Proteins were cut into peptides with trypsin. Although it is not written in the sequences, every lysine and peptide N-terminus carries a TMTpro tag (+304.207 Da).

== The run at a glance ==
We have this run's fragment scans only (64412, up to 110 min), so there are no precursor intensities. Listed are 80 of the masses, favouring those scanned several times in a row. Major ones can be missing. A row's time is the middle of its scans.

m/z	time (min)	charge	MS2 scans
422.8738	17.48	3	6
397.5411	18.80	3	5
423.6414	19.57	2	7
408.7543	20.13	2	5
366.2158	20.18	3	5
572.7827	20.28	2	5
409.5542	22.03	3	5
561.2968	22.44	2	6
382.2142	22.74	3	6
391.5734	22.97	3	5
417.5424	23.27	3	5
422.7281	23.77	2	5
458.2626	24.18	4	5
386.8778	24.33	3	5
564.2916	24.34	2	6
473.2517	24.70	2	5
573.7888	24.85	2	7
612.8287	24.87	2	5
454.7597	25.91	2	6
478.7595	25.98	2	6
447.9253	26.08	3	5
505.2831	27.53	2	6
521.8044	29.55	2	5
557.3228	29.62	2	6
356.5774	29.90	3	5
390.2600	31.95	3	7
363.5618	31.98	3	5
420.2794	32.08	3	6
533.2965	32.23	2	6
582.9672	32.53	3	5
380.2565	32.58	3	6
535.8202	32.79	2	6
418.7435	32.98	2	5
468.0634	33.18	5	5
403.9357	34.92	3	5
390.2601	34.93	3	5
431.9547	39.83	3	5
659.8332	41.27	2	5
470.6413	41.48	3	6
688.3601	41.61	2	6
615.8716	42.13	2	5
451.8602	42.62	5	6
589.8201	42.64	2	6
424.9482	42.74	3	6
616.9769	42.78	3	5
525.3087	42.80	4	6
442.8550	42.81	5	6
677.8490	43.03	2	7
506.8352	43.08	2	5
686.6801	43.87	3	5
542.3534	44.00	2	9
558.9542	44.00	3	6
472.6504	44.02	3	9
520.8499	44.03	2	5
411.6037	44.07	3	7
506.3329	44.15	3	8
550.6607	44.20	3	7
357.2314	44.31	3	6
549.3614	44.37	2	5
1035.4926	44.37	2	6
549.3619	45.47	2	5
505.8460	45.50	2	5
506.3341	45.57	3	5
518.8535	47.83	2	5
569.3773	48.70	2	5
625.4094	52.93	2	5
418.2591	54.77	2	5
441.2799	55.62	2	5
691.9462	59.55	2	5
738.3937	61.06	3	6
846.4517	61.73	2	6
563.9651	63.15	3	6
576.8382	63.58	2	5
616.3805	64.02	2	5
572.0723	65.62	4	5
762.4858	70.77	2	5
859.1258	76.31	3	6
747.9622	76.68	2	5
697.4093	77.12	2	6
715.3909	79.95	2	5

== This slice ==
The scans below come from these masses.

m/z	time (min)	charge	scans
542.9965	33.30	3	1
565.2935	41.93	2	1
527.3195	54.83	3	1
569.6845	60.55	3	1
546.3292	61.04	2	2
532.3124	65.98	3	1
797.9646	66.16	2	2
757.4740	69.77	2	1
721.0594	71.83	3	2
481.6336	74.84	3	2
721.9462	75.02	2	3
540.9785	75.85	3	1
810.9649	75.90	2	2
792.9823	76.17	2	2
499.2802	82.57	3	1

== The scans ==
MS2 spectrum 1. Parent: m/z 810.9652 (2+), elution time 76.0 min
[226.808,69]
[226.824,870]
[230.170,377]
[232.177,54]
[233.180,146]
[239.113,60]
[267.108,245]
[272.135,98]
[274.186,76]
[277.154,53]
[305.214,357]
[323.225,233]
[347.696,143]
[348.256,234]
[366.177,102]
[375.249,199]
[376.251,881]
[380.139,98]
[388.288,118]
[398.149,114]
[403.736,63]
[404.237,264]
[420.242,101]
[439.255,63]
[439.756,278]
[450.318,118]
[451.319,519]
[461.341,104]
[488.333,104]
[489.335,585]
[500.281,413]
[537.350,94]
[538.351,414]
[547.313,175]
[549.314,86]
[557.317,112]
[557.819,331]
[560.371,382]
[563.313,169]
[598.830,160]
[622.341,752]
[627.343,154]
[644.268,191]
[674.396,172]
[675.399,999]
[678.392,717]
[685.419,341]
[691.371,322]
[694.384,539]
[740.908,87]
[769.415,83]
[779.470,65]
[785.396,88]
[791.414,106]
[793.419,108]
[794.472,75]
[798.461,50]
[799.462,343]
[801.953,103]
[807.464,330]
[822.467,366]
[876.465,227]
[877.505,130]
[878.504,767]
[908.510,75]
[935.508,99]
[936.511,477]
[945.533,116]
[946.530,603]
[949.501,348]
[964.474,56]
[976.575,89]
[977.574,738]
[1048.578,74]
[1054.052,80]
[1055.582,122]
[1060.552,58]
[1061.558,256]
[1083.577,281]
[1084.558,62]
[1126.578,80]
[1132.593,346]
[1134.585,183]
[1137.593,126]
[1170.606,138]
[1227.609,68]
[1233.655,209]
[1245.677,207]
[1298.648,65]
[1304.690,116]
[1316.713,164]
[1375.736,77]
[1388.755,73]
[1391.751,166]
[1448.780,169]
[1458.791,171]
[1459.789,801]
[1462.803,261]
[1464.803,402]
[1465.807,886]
Explained peaks: 305.214 cleaved tag; 348.256 a1+; 376.251 b1+; 451.319 y1+; 461.341 a2+; 489.335 b2+; 538.351 y2+; 560.371 b3+; 675.399 b4+; 685.419 y3+; 794.472 a5+; 799.462 y4+; 801.953 precursor-H2O++; 822.467 b5+; 908.510 a6+; 936.511 b6+; 946.530 y5+; 1055.582 a7+; 1061.558 y6+; 1083.577 b7+; 1132.593 y7+; 1170.606 b8+; 1245.677 y8+
ID: AIADFNFSK
Probability: 99%

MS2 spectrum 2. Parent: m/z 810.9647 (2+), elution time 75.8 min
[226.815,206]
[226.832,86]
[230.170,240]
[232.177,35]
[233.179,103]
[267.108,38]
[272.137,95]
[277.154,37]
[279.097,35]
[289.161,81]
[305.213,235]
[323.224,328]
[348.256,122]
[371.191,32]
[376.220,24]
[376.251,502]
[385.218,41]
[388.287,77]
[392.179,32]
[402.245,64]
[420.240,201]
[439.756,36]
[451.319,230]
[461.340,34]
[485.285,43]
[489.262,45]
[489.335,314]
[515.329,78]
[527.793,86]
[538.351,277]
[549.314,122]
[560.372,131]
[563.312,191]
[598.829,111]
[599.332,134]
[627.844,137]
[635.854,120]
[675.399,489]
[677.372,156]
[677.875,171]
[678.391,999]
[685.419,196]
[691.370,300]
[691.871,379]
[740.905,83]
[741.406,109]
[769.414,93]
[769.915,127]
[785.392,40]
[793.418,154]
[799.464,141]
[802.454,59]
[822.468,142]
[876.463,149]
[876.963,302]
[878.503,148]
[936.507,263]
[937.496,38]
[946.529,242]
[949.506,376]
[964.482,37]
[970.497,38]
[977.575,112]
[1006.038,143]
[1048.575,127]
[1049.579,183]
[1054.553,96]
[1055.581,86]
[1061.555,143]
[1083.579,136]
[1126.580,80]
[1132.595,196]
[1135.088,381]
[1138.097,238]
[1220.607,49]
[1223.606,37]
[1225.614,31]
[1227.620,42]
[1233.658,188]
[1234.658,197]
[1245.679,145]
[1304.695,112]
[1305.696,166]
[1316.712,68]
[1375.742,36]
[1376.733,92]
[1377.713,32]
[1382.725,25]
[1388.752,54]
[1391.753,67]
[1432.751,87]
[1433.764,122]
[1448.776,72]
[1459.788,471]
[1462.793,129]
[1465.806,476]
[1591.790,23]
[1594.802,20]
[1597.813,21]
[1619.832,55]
Same precursor as scan 1 and at about the same time. The peaks in common include scan 1's y1+, y2+, y3+, y4+, y5+, y6+, y7+ and y8+.
Explained peaks: 305.213 cleaved tag; 348.256 a1+; 376.251 b1+; 451.319 y1+; 461.340 a2+; 489.335 b2+; 538.351 y2+; 560.372 b3+; 675.399 b4+; 685.419 y3+; 799.464 y4+; 802.454 precursor-NH3++; 822.468 b5+; 936.507 b6+; 946.529 y5+; 1055.581 a7+; 1061.555 y6+; 1083.579 b7+; 1132.595 y7+; 1245.679 y8+
ID: AIADFNFSK
Probability: 99%

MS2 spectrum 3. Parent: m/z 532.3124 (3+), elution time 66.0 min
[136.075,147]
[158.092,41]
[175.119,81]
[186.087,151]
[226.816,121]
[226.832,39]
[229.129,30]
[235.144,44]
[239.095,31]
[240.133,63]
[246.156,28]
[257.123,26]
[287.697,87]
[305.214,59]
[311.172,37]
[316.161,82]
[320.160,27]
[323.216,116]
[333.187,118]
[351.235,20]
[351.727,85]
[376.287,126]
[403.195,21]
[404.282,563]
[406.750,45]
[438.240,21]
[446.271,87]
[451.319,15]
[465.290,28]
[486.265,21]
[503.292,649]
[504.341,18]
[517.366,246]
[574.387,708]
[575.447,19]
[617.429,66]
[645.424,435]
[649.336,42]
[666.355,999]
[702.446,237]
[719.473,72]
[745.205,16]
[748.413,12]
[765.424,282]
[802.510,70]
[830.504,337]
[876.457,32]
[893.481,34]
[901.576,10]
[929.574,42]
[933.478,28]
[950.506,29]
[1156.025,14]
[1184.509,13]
Explained peaks: 136.075 Y immonium; 158.092 y1-NH3+; 175.119 y1+; 186.087 int GQ; 229.129 y2-NH3+; 246.156 y2+; 257.123 int AGQ; 305.214 cleaved tag; 316.161 y3-NH3+; 320.160 int VYG; 333.187 y3+; 376.287 a1+; 404.282 b1+; 438.240 y8-H2O++; 446.271 y4+; 486.265 y5-NH3+; 503.292 y5+; 517.366 b2+; 574.387 b3+; 617.429 a4+; 645.424 b4+; 649.336 y6-NH3+; 666.355 y6+; 702.446 b5+; 765.424 y7+; 802.510 a6+; 830.504 b6+; 876.457 y8-NH3+; 893.481 y8+; 901.576 a7+; 929.574 b7+; 933.478 y9-NH3+; 950.506 y9+
ID: VIGAGQVYGLSAR
Probability: 99%

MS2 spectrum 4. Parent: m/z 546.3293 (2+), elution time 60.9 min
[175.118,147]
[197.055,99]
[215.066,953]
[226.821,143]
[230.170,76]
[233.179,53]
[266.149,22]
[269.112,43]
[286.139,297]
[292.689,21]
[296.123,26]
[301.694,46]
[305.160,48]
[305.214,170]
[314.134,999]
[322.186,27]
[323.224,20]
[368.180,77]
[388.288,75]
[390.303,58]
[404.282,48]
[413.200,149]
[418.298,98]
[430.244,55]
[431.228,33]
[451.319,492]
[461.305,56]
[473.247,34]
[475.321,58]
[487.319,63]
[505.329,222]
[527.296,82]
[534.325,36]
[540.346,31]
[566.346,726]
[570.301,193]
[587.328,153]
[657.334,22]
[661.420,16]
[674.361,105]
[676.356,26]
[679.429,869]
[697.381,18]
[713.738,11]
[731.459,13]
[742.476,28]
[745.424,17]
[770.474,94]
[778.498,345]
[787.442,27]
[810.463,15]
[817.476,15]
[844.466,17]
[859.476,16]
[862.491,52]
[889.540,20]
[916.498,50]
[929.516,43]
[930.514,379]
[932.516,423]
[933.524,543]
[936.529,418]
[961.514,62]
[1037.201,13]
Explained peaks: 175.118 y1+; 305.160 y2-NH3+; 305.214 cleaved tag; 322.186 y2+; 390.303 a1+; 418.298 b1+; 473.247 y4-NH3+; 487.319 b2-H2O+; 505.329 b2+; 570.301 y5-NH3+; 587.328 y5+; 657.334 y6-NH3+; 674.361 y6+; 742.476 a5+; 770.474 b5+
ID: LSPPAFR
Probability: 90%

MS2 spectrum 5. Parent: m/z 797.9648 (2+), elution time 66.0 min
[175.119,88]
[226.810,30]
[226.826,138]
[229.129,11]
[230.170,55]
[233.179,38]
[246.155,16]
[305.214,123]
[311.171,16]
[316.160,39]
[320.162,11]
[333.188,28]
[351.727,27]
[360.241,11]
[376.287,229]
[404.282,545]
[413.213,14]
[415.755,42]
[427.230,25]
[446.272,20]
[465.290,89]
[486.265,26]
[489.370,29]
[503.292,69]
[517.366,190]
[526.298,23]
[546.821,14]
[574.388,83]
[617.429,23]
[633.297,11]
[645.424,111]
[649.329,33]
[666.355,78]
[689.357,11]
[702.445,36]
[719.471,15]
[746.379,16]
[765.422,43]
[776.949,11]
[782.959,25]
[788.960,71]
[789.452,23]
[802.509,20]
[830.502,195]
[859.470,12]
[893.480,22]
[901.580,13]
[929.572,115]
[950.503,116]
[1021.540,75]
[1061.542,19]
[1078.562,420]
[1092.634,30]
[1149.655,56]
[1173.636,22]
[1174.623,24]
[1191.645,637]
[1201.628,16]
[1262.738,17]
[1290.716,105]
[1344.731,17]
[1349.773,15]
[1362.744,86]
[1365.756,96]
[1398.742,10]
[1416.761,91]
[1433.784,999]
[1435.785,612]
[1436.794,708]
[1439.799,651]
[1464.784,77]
Same neutral mass as scan 3, at another charge and at about the same time. Recurring here: that scan's y2+, y3+, y4+, y5+, y6+, y7+, y8+ and y9+.
Explained peaks: 175.119 y1+; 229.129 y2-NH3+; 246.155 y2+; 305.214 cleaved tag; 316.160 y3-NH3+; 320.162 int VYG; 333.188 y3+; 376.287 a1+; 404.282 b1+; 446.272 y4+; 486.265 y5-NH3+; 489.370 a2+; 503.292 y5+; 517.366 b2+; 574.388 b3+; 617.429 a4+; 645.424 b4+; 649.329 y6-NH3+; 666.355 y6+; 702.445 b5+; 765.422 y7+; 788.960 precursor-H2O++; 789.452 precursor-NH3++; 802.509 a6+; 830.502 b6+; 893.480 y8+; 901.580 a7+; 929.572 b7+; 950.503 y9+; 1021.540 y10+; 1061.542 y11-NH3+; 1078.562 y11+; 1092.634 b8+; 1149.655 b9+; 1173.636 y12-H2O+; 1174.623 y12-NH3+; 1191.645 y12+; 1262.738 b10+; 1349.773 b11+
ID: VIGAGQVYGLSAR
Probability: 99%

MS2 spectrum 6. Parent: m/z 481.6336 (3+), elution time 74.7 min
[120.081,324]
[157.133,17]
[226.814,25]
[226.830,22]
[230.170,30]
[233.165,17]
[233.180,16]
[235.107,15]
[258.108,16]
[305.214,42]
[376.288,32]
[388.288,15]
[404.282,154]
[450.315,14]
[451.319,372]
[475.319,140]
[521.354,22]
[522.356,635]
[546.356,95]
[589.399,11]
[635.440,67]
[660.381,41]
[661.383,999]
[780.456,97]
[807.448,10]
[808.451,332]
Explained peaks: 120.081 F immonium; 258.108 int AAD; 305.214 cleaved tag; 376.288 a1+; 404.282 b1+; 451.319 y1+; 475.319 b2+; 522.356 y2+; 546.356 b3+; 635.440 y3+; 661.383 b4+; 780.456 a5+; 808.451 b5+
ID: VAADFLAK
Probability: 99%

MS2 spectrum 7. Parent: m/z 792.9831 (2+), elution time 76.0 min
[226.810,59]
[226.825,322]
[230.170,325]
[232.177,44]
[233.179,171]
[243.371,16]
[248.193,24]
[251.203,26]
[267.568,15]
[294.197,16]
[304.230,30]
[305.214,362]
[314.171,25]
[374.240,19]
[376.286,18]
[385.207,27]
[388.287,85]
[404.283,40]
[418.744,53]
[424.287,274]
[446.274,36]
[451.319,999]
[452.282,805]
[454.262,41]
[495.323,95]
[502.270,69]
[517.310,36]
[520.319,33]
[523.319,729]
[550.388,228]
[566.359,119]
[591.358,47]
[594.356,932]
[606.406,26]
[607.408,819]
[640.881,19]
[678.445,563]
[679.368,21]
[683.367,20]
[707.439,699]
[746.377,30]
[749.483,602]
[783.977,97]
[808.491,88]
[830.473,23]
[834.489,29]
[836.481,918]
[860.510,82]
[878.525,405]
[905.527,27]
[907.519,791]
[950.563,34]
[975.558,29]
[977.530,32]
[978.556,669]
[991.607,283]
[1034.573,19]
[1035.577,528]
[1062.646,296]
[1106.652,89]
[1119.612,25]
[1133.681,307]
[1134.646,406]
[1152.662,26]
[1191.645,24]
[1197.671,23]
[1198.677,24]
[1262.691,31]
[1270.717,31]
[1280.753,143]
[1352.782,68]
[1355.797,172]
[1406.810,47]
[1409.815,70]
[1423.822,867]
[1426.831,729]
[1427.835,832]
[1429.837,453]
Explained peaks: 305.214 cleaved tag; 314.171 int ALE; 385.207 int AALE; 424.287 a1+; 451.319 y1+; 452.282 b1+; 495.323 a2+; 523.319 b2+; 550.388 y2+; 566.359 a3+; 594.356 b3+; 607.408 y3+; 678.445 y4+; 707.439 b4+; 749.483 y5+; 783.977 precursor-H2O++; 808.491 a5+; 836.481 b5+; 860.510 y6-H2O+; 878.525 y6+; 907.519 b6+; 950.563 a7+; 978.556 b7+; 991.607 y7+; 1035.577 b8+; 1062.646 y8+; 1106.652 a9+; 1133.681 y9+; 1134.646 b9+
ID: FAALEAAGVK
Probability: 99%

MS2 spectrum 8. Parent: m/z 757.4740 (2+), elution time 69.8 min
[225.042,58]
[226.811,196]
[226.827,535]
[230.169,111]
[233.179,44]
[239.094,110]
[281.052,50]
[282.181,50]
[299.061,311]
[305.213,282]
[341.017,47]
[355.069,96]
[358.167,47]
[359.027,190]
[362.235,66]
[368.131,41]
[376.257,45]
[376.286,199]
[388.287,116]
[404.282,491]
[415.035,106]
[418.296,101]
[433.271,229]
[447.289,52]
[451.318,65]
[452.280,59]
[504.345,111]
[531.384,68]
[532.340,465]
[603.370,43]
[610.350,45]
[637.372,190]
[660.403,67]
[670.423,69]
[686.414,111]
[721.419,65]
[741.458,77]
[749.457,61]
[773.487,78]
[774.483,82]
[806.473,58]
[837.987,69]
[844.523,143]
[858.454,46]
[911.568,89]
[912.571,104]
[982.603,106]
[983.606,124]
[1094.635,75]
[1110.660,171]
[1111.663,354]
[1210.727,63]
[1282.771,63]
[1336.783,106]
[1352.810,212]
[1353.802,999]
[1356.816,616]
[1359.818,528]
Explained peaks: 282.181 int LAP; 305.213 cleaved tag; 376.286 a1+; 404.282 b1+; 504.345 a2+; 532.340 b2+; 603.370 b3+; 660.403 b4+; 670.423 y6+; 741.458 y7+; 773.487 b5+; 844.523 b6+; 911.568 y9+; 982.603 y10+; 983.606 y10+ isotope; 1110.660 y11+
ID: VQAGLAPALITR
Probability: 99%

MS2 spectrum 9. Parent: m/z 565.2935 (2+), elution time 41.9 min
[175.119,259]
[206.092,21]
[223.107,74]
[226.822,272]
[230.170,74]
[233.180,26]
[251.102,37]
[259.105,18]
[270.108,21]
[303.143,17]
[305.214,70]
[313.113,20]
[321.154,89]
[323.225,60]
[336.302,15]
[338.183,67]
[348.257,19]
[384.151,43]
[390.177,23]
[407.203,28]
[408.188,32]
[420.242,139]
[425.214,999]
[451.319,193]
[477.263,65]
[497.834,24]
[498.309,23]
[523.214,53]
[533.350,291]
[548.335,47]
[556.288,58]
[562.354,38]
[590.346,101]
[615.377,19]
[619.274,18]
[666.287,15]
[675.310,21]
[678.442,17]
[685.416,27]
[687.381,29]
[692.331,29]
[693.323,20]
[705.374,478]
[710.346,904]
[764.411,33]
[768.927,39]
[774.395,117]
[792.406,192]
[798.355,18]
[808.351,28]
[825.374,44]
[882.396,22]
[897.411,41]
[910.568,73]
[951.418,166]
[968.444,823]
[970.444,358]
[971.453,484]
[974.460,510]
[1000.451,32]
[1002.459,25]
Explained peaks: 175.119 y1+; 223.107 int SY-CO; 251.102 int SY; 305.214 cleaved tag; 321.154 y2-NH3+; 338.183 y2+; 407.203 y3-H2O+; 408.188 y3-NH3+; 420.242 b1+; 425.214 y3+; 477.263 b2+; 523.214 y4-NH3+; 556.288 precursor-H2O++; 562.354 a3+; 590.346 b3+; 692.331 y6-H2O+; 693.323 y6-NH3+; 705.374 b4+; 710.346 y6+; 764.411 a5+; 774.395 b5-H2O+; 792.406 b5+
ID: DGLDSYR
Probability: 99%

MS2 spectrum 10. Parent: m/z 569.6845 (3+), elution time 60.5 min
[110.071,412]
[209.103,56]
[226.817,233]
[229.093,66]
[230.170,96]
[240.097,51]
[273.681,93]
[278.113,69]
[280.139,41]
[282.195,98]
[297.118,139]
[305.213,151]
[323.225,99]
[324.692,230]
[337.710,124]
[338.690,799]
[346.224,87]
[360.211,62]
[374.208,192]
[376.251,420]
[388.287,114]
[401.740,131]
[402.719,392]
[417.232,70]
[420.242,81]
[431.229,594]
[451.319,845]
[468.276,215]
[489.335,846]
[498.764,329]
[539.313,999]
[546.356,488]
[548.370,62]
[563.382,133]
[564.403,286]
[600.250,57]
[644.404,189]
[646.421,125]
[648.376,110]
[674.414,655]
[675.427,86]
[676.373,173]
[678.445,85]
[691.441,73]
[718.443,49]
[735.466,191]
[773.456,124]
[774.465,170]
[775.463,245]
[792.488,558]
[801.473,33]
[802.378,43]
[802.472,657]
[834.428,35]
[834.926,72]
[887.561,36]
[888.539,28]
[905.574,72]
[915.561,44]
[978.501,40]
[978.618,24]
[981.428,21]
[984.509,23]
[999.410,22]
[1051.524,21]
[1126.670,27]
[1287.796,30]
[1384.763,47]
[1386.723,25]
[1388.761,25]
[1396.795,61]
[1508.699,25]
Explained peaks: 229.093 int GGN; 305.213 cleaved tag; 376.251 b1+; 451.319 y1+; 489.335 b2+; 546.356 b3+; 564.403 y2+; 646.421 a4+; 674.414 b4+; 678.445 y3+; 718.443 y4-NH3+; 735.466 y4+; 775.463 y5-NH3+; 792.488 y5+; 802.472 b5+; 887.561 a6+; 888.539 y6-NH3+; 905.574 y6+; 915.561 b6+
ID: AIGQQIGGNLK
Probability: 99%

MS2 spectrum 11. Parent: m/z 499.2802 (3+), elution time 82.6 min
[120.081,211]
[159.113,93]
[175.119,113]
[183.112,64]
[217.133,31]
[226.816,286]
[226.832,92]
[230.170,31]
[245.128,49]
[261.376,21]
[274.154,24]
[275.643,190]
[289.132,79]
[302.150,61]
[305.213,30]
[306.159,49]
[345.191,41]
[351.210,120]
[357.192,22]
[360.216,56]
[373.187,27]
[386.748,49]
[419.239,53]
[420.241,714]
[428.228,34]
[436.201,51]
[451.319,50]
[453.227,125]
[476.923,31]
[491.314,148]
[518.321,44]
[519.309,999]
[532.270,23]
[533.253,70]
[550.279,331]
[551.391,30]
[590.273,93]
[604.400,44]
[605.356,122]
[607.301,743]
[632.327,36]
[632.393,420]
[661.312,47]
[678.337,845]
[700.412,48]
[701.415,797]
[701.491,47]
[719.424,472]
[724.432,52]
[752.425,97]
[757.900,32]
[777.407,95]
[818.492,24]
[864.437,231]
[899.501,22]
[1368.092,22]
Explained peaks: 120.081 F immonium; 175.119 y1+; 217.133 int PF-CO; 245.128 int PF; 275.643 y4++; 289.132 y2-NH3+; 302.150 int GPF; 305.213 cleaved tag; 306.159 y2+; 373.187 int AGPF; 420.241 b1+; 436.201 y3-NH3+; 453.227 y3+; 491.314 a2+; 519.309 b2+; 532.270 y4-H2O+; 533.253 y4-NH3+; 550.279 y4+; 590.273 y5-NH3+; 604.400 a3+; 607.301 y5+; 632.393 b3+; 661.312 y6-NH3+; 678.337 y6+; 701.415 b4-H2O+; 719.424 b4+; 777.407 y7+; 818.492 b5+; 864.437 y8+
ID: DVLSVAGPFMR
Probability: 99%

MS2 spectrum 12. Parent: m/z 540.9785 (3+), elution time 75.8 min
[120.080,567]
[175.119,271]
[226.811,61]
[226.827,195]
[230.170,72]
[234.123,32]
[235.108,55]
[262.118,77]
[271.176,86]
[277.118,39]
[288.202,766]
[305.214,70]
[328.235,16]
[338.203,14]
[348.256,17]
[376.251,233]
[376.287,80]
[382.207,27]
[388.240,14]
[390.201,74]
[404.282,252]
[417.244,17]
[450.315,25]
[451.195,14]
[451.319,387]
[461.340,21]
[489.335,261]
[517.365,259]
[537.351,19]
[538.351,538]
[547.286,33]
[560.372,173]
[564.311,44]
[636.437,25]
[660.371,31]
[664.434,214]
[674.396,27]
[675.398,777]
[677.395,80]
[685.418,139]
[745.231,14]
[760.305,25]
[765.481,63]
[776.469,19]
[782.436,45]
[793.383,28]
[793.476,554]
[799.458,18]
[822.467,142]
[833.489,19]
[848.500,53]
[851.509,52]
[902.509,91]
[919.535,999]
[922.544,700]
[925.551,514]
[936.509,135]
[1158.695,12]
The same neutral mass as scan 2, in a different charge state and at about the same time. Shared peaks include that scan's b3+, b4+, b5+, b6+, y1+, y2+, y3+ and y4+.
Explained peaks: 120.080 F immonium; 305.214 cleaved tag; 348.256 a1+; 376.251 b1+; 451.319 y1+; 461.340 a2+; 489.335 b2+; 538.351 y2+; 560.372 b3+; 675.398 b4+; 685.418 y3+; 782.436 y4-NH3+; 799.458 y4+; 822.467 b5+; 936.509 b6+
ID: AIADFNFSK
Probability: 99%

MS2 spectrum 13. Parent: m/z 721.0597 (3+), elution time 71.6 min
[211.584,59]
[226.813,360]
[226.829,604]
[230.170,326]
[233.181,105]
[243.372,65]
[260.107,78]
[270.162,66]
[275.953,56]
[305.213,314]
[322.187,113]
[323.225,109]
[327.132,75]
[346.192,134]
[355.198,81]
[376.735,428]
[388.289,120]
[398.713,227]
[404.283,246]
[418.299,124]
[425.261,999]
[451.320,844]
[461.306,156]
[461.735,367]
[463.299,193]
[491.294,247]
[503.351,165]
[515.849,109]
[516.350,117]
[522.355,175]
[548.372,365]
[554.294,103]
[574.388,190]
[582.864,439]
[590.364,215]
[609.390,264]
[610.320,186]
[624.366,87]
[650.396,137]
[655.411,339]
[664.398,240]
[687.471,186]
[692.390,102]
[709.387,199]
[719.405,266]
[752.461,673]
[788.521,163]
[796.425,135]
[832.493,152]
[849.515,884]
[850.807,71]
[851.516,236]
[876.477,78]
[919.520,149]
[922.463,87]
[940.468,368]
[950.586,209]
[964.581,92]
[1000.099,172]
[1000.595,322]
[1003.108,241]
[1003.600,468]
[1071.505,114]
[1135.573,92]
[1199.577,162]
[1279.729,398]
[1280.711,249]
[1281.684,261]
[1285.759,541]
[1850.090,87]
Explained peaks: 305.213 cleaved tag; 376.735 y4++; 425.261 y5++; 451.320 y1+; 610.320 b3+; 655.411 y3+; 709.387 b4+; 752.461 y4+; 796.425 b5+; 832.493 y5-NH3+; 849.515 y5+; 876.477 b7-CH4SO+; 922.463 b7-H2O+; 940.468 b7+; 1071.505 b8+; 1135.573 b9-CH4SO+; 1199.577 b9+
ID: M(ox)ASVSSGMQLPPGFK
Probability: 99%

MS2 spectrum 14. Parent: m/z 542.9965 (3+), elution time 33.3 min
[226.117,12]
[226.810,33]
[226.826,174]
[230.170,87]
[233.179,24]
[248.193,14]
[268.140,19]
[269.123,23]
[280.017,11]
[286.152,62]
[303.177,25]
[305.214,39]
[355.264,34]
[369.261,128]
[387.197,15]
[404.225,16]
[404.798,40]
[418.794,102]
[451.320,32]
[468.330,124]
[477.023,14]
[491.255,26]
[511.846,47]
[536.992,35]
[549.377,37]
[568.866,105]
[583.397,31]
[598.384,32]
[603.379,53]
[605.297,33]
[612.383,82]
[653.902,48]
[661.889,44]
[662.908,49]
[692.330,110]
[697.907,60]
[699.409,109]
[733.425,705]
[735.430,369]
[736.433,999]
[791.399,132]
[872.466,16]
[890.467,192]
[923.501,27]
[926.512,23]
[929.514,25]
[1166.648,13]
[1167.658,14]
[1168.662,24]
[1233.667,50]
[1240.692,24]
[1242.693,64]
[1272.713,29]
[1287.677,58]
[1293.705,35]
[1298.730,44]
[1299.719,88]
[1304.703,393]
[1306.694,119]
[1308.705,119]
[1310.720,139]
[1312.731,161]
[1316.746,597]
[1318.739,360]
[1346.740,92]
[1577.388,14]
Explained peaks: 286.152 y2-NH3+; 303.177 y2+; 305.214 cleaved tag; 369.261 b1++; 387.197 y3-NH3+; 404.225 y3+; 418.794 b2++; 468.330 b3++; 491.255 y4+; 511.846 b4++; 536.992 precursor-H2O+++; 568.866 b5++; 603.379 b6-H2O++; 605.297 y5+; 612.383 b6++; 653.902 b7-H2O++; 662.908 b7++; 692.330 y6+; 791.399 y7+; 890.467 y8+
ID: KVVSNSTQR
Probability: 99%

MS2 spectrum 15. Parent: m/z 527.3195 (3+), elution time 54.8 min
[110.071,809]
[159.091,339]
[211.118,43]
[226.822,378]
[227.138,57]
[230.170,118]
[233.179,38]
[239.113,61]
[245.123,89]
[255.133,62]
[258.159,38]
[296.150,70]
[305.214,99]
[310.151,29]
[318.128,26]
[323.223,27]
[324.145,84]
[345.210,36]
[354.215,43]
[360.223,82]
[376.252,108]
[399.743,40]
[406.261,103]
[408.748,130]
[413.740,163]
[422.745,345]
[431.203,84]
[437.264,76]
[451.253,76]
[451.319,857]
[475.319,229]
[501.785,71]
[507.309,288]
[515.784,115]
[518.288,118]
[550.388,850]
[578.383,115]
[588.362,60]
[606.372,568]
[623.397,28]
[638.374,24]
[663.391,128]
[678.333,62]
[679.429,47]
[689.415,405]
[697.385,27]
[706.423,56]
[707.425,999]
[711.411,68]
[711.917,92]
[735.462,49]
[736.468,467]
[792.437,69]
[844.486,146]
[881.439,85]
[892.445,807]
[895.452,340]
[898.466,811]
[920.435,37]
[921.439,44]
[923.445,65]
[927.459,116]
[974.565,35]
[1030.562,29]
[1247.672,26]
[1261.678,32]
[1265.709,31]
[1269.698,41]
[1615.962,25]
Explained peaks: 110.071 H immonium; 159.091 W immonium; 211.118 int TH-CO; 239.113 int TH; 296.150 int HW-CO; 305.214 cleaved tag; 324.145 int HW; 360.223 y3-NH3++; 406.261 b1+; 413.740 b5-H2O++; 422.745 b5++; 437.264 y4++; 451.319 y1+; 507.309 b2+; 515.784 b6++; 550.388 y2+; 578.383 a3+; 588.362 b3-H2O+; 606.372 b3+; 679.429 a4+; 689.415 b4-H2O+; 707.425 b4+; 736.468 y3+; 844.486 b5+; 974.565 y5+; 1030.562 b6+
ID: TTVTHWVK
Probability: 99%

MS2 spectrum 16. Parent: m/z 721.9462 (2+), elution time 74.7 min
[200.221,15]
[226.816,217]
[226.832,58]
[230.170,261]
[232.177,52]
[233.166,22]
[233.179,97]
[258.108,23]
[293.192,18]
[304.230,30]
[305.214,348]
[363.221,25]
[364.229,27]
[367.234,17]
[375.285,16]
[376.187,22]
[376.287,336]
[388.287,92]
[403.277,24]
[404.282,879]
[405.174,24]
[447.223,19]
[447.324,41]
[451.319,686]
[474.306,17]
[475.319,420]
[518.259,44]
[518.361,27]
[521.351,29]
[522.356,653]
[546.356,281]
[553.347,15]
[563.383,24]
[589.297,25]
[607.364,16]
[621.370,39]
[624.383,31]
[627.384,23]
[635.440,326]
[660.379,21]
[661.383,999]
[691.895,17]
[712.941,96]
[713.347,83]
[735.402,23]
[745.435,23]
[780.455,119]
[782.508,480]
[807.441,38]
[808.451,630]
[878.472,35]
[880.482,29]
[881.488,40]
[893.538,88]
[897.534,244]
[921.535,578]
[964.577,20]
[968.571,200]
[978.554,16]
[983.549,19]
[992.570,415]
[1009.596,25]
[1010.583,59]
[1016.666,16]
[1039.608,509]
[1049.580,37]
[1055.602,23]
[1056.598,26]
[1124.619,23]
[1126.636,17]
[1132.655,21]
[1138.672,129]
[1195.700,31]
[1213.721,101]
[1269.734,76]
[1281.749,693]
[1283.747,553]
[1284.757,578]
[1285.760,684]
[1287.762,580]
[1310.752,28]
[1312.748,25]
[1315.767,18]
Same neutral mass as scan 6, at another charge and at about the same time. Shared peaks include scan 6's b1+, b2+, b3+, b4+, b5+, y1+, y2+ and y3+.
Explained peaks: 258.108 int AAD; 305.214 cleaved tag; 376.187 int DFL; 376.287 a1+; 404.282 b1+; 405.174 int AADF; 447.223 int ADFL; 447.324 a2+; 451.319 y1+; 475.319 b2+; 518.361 a3+; 522.356 y2+; 546.356 b3+; 635.440 y3+; 661.383 b4+; 712.941 precursor-H2O++; 780.455 a5+; 782.508 y4+; 808.451 b5+; 893.538 a6+; 897.534 y5+; 921.535 b6+; 964.577 a7+; 968.571 y6+; 992.570 b7+; 1039.608 y7+
ID: VAADFLAK
Probability: 99%

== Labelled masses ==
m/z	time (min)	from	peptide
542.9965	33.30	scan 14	KVVSNSTQR
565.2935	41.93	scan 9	DGLDSYR
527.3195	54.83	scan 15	TTVTHWVK
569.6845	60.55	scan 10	AIGQQIGGNLK
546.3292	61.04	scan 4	LSPPAFR
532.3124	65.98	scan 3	VIGAGQVYGLSAR
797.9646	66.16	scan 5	VIGAGQVYGLSAR
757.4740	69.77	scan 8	VQAGLAPALITR
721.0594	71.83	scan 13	M(ox)ASVSSGMQLPPGFK
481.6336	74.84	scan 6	VAADFLAK
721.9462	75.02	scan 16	VAADFLAK
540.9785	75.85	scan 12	AIADFNFSK
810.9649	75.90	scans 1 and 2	AIADFNFSK
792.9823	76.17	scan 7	FAALEAAGVK
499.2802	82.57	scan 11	DVLSVAGPFMR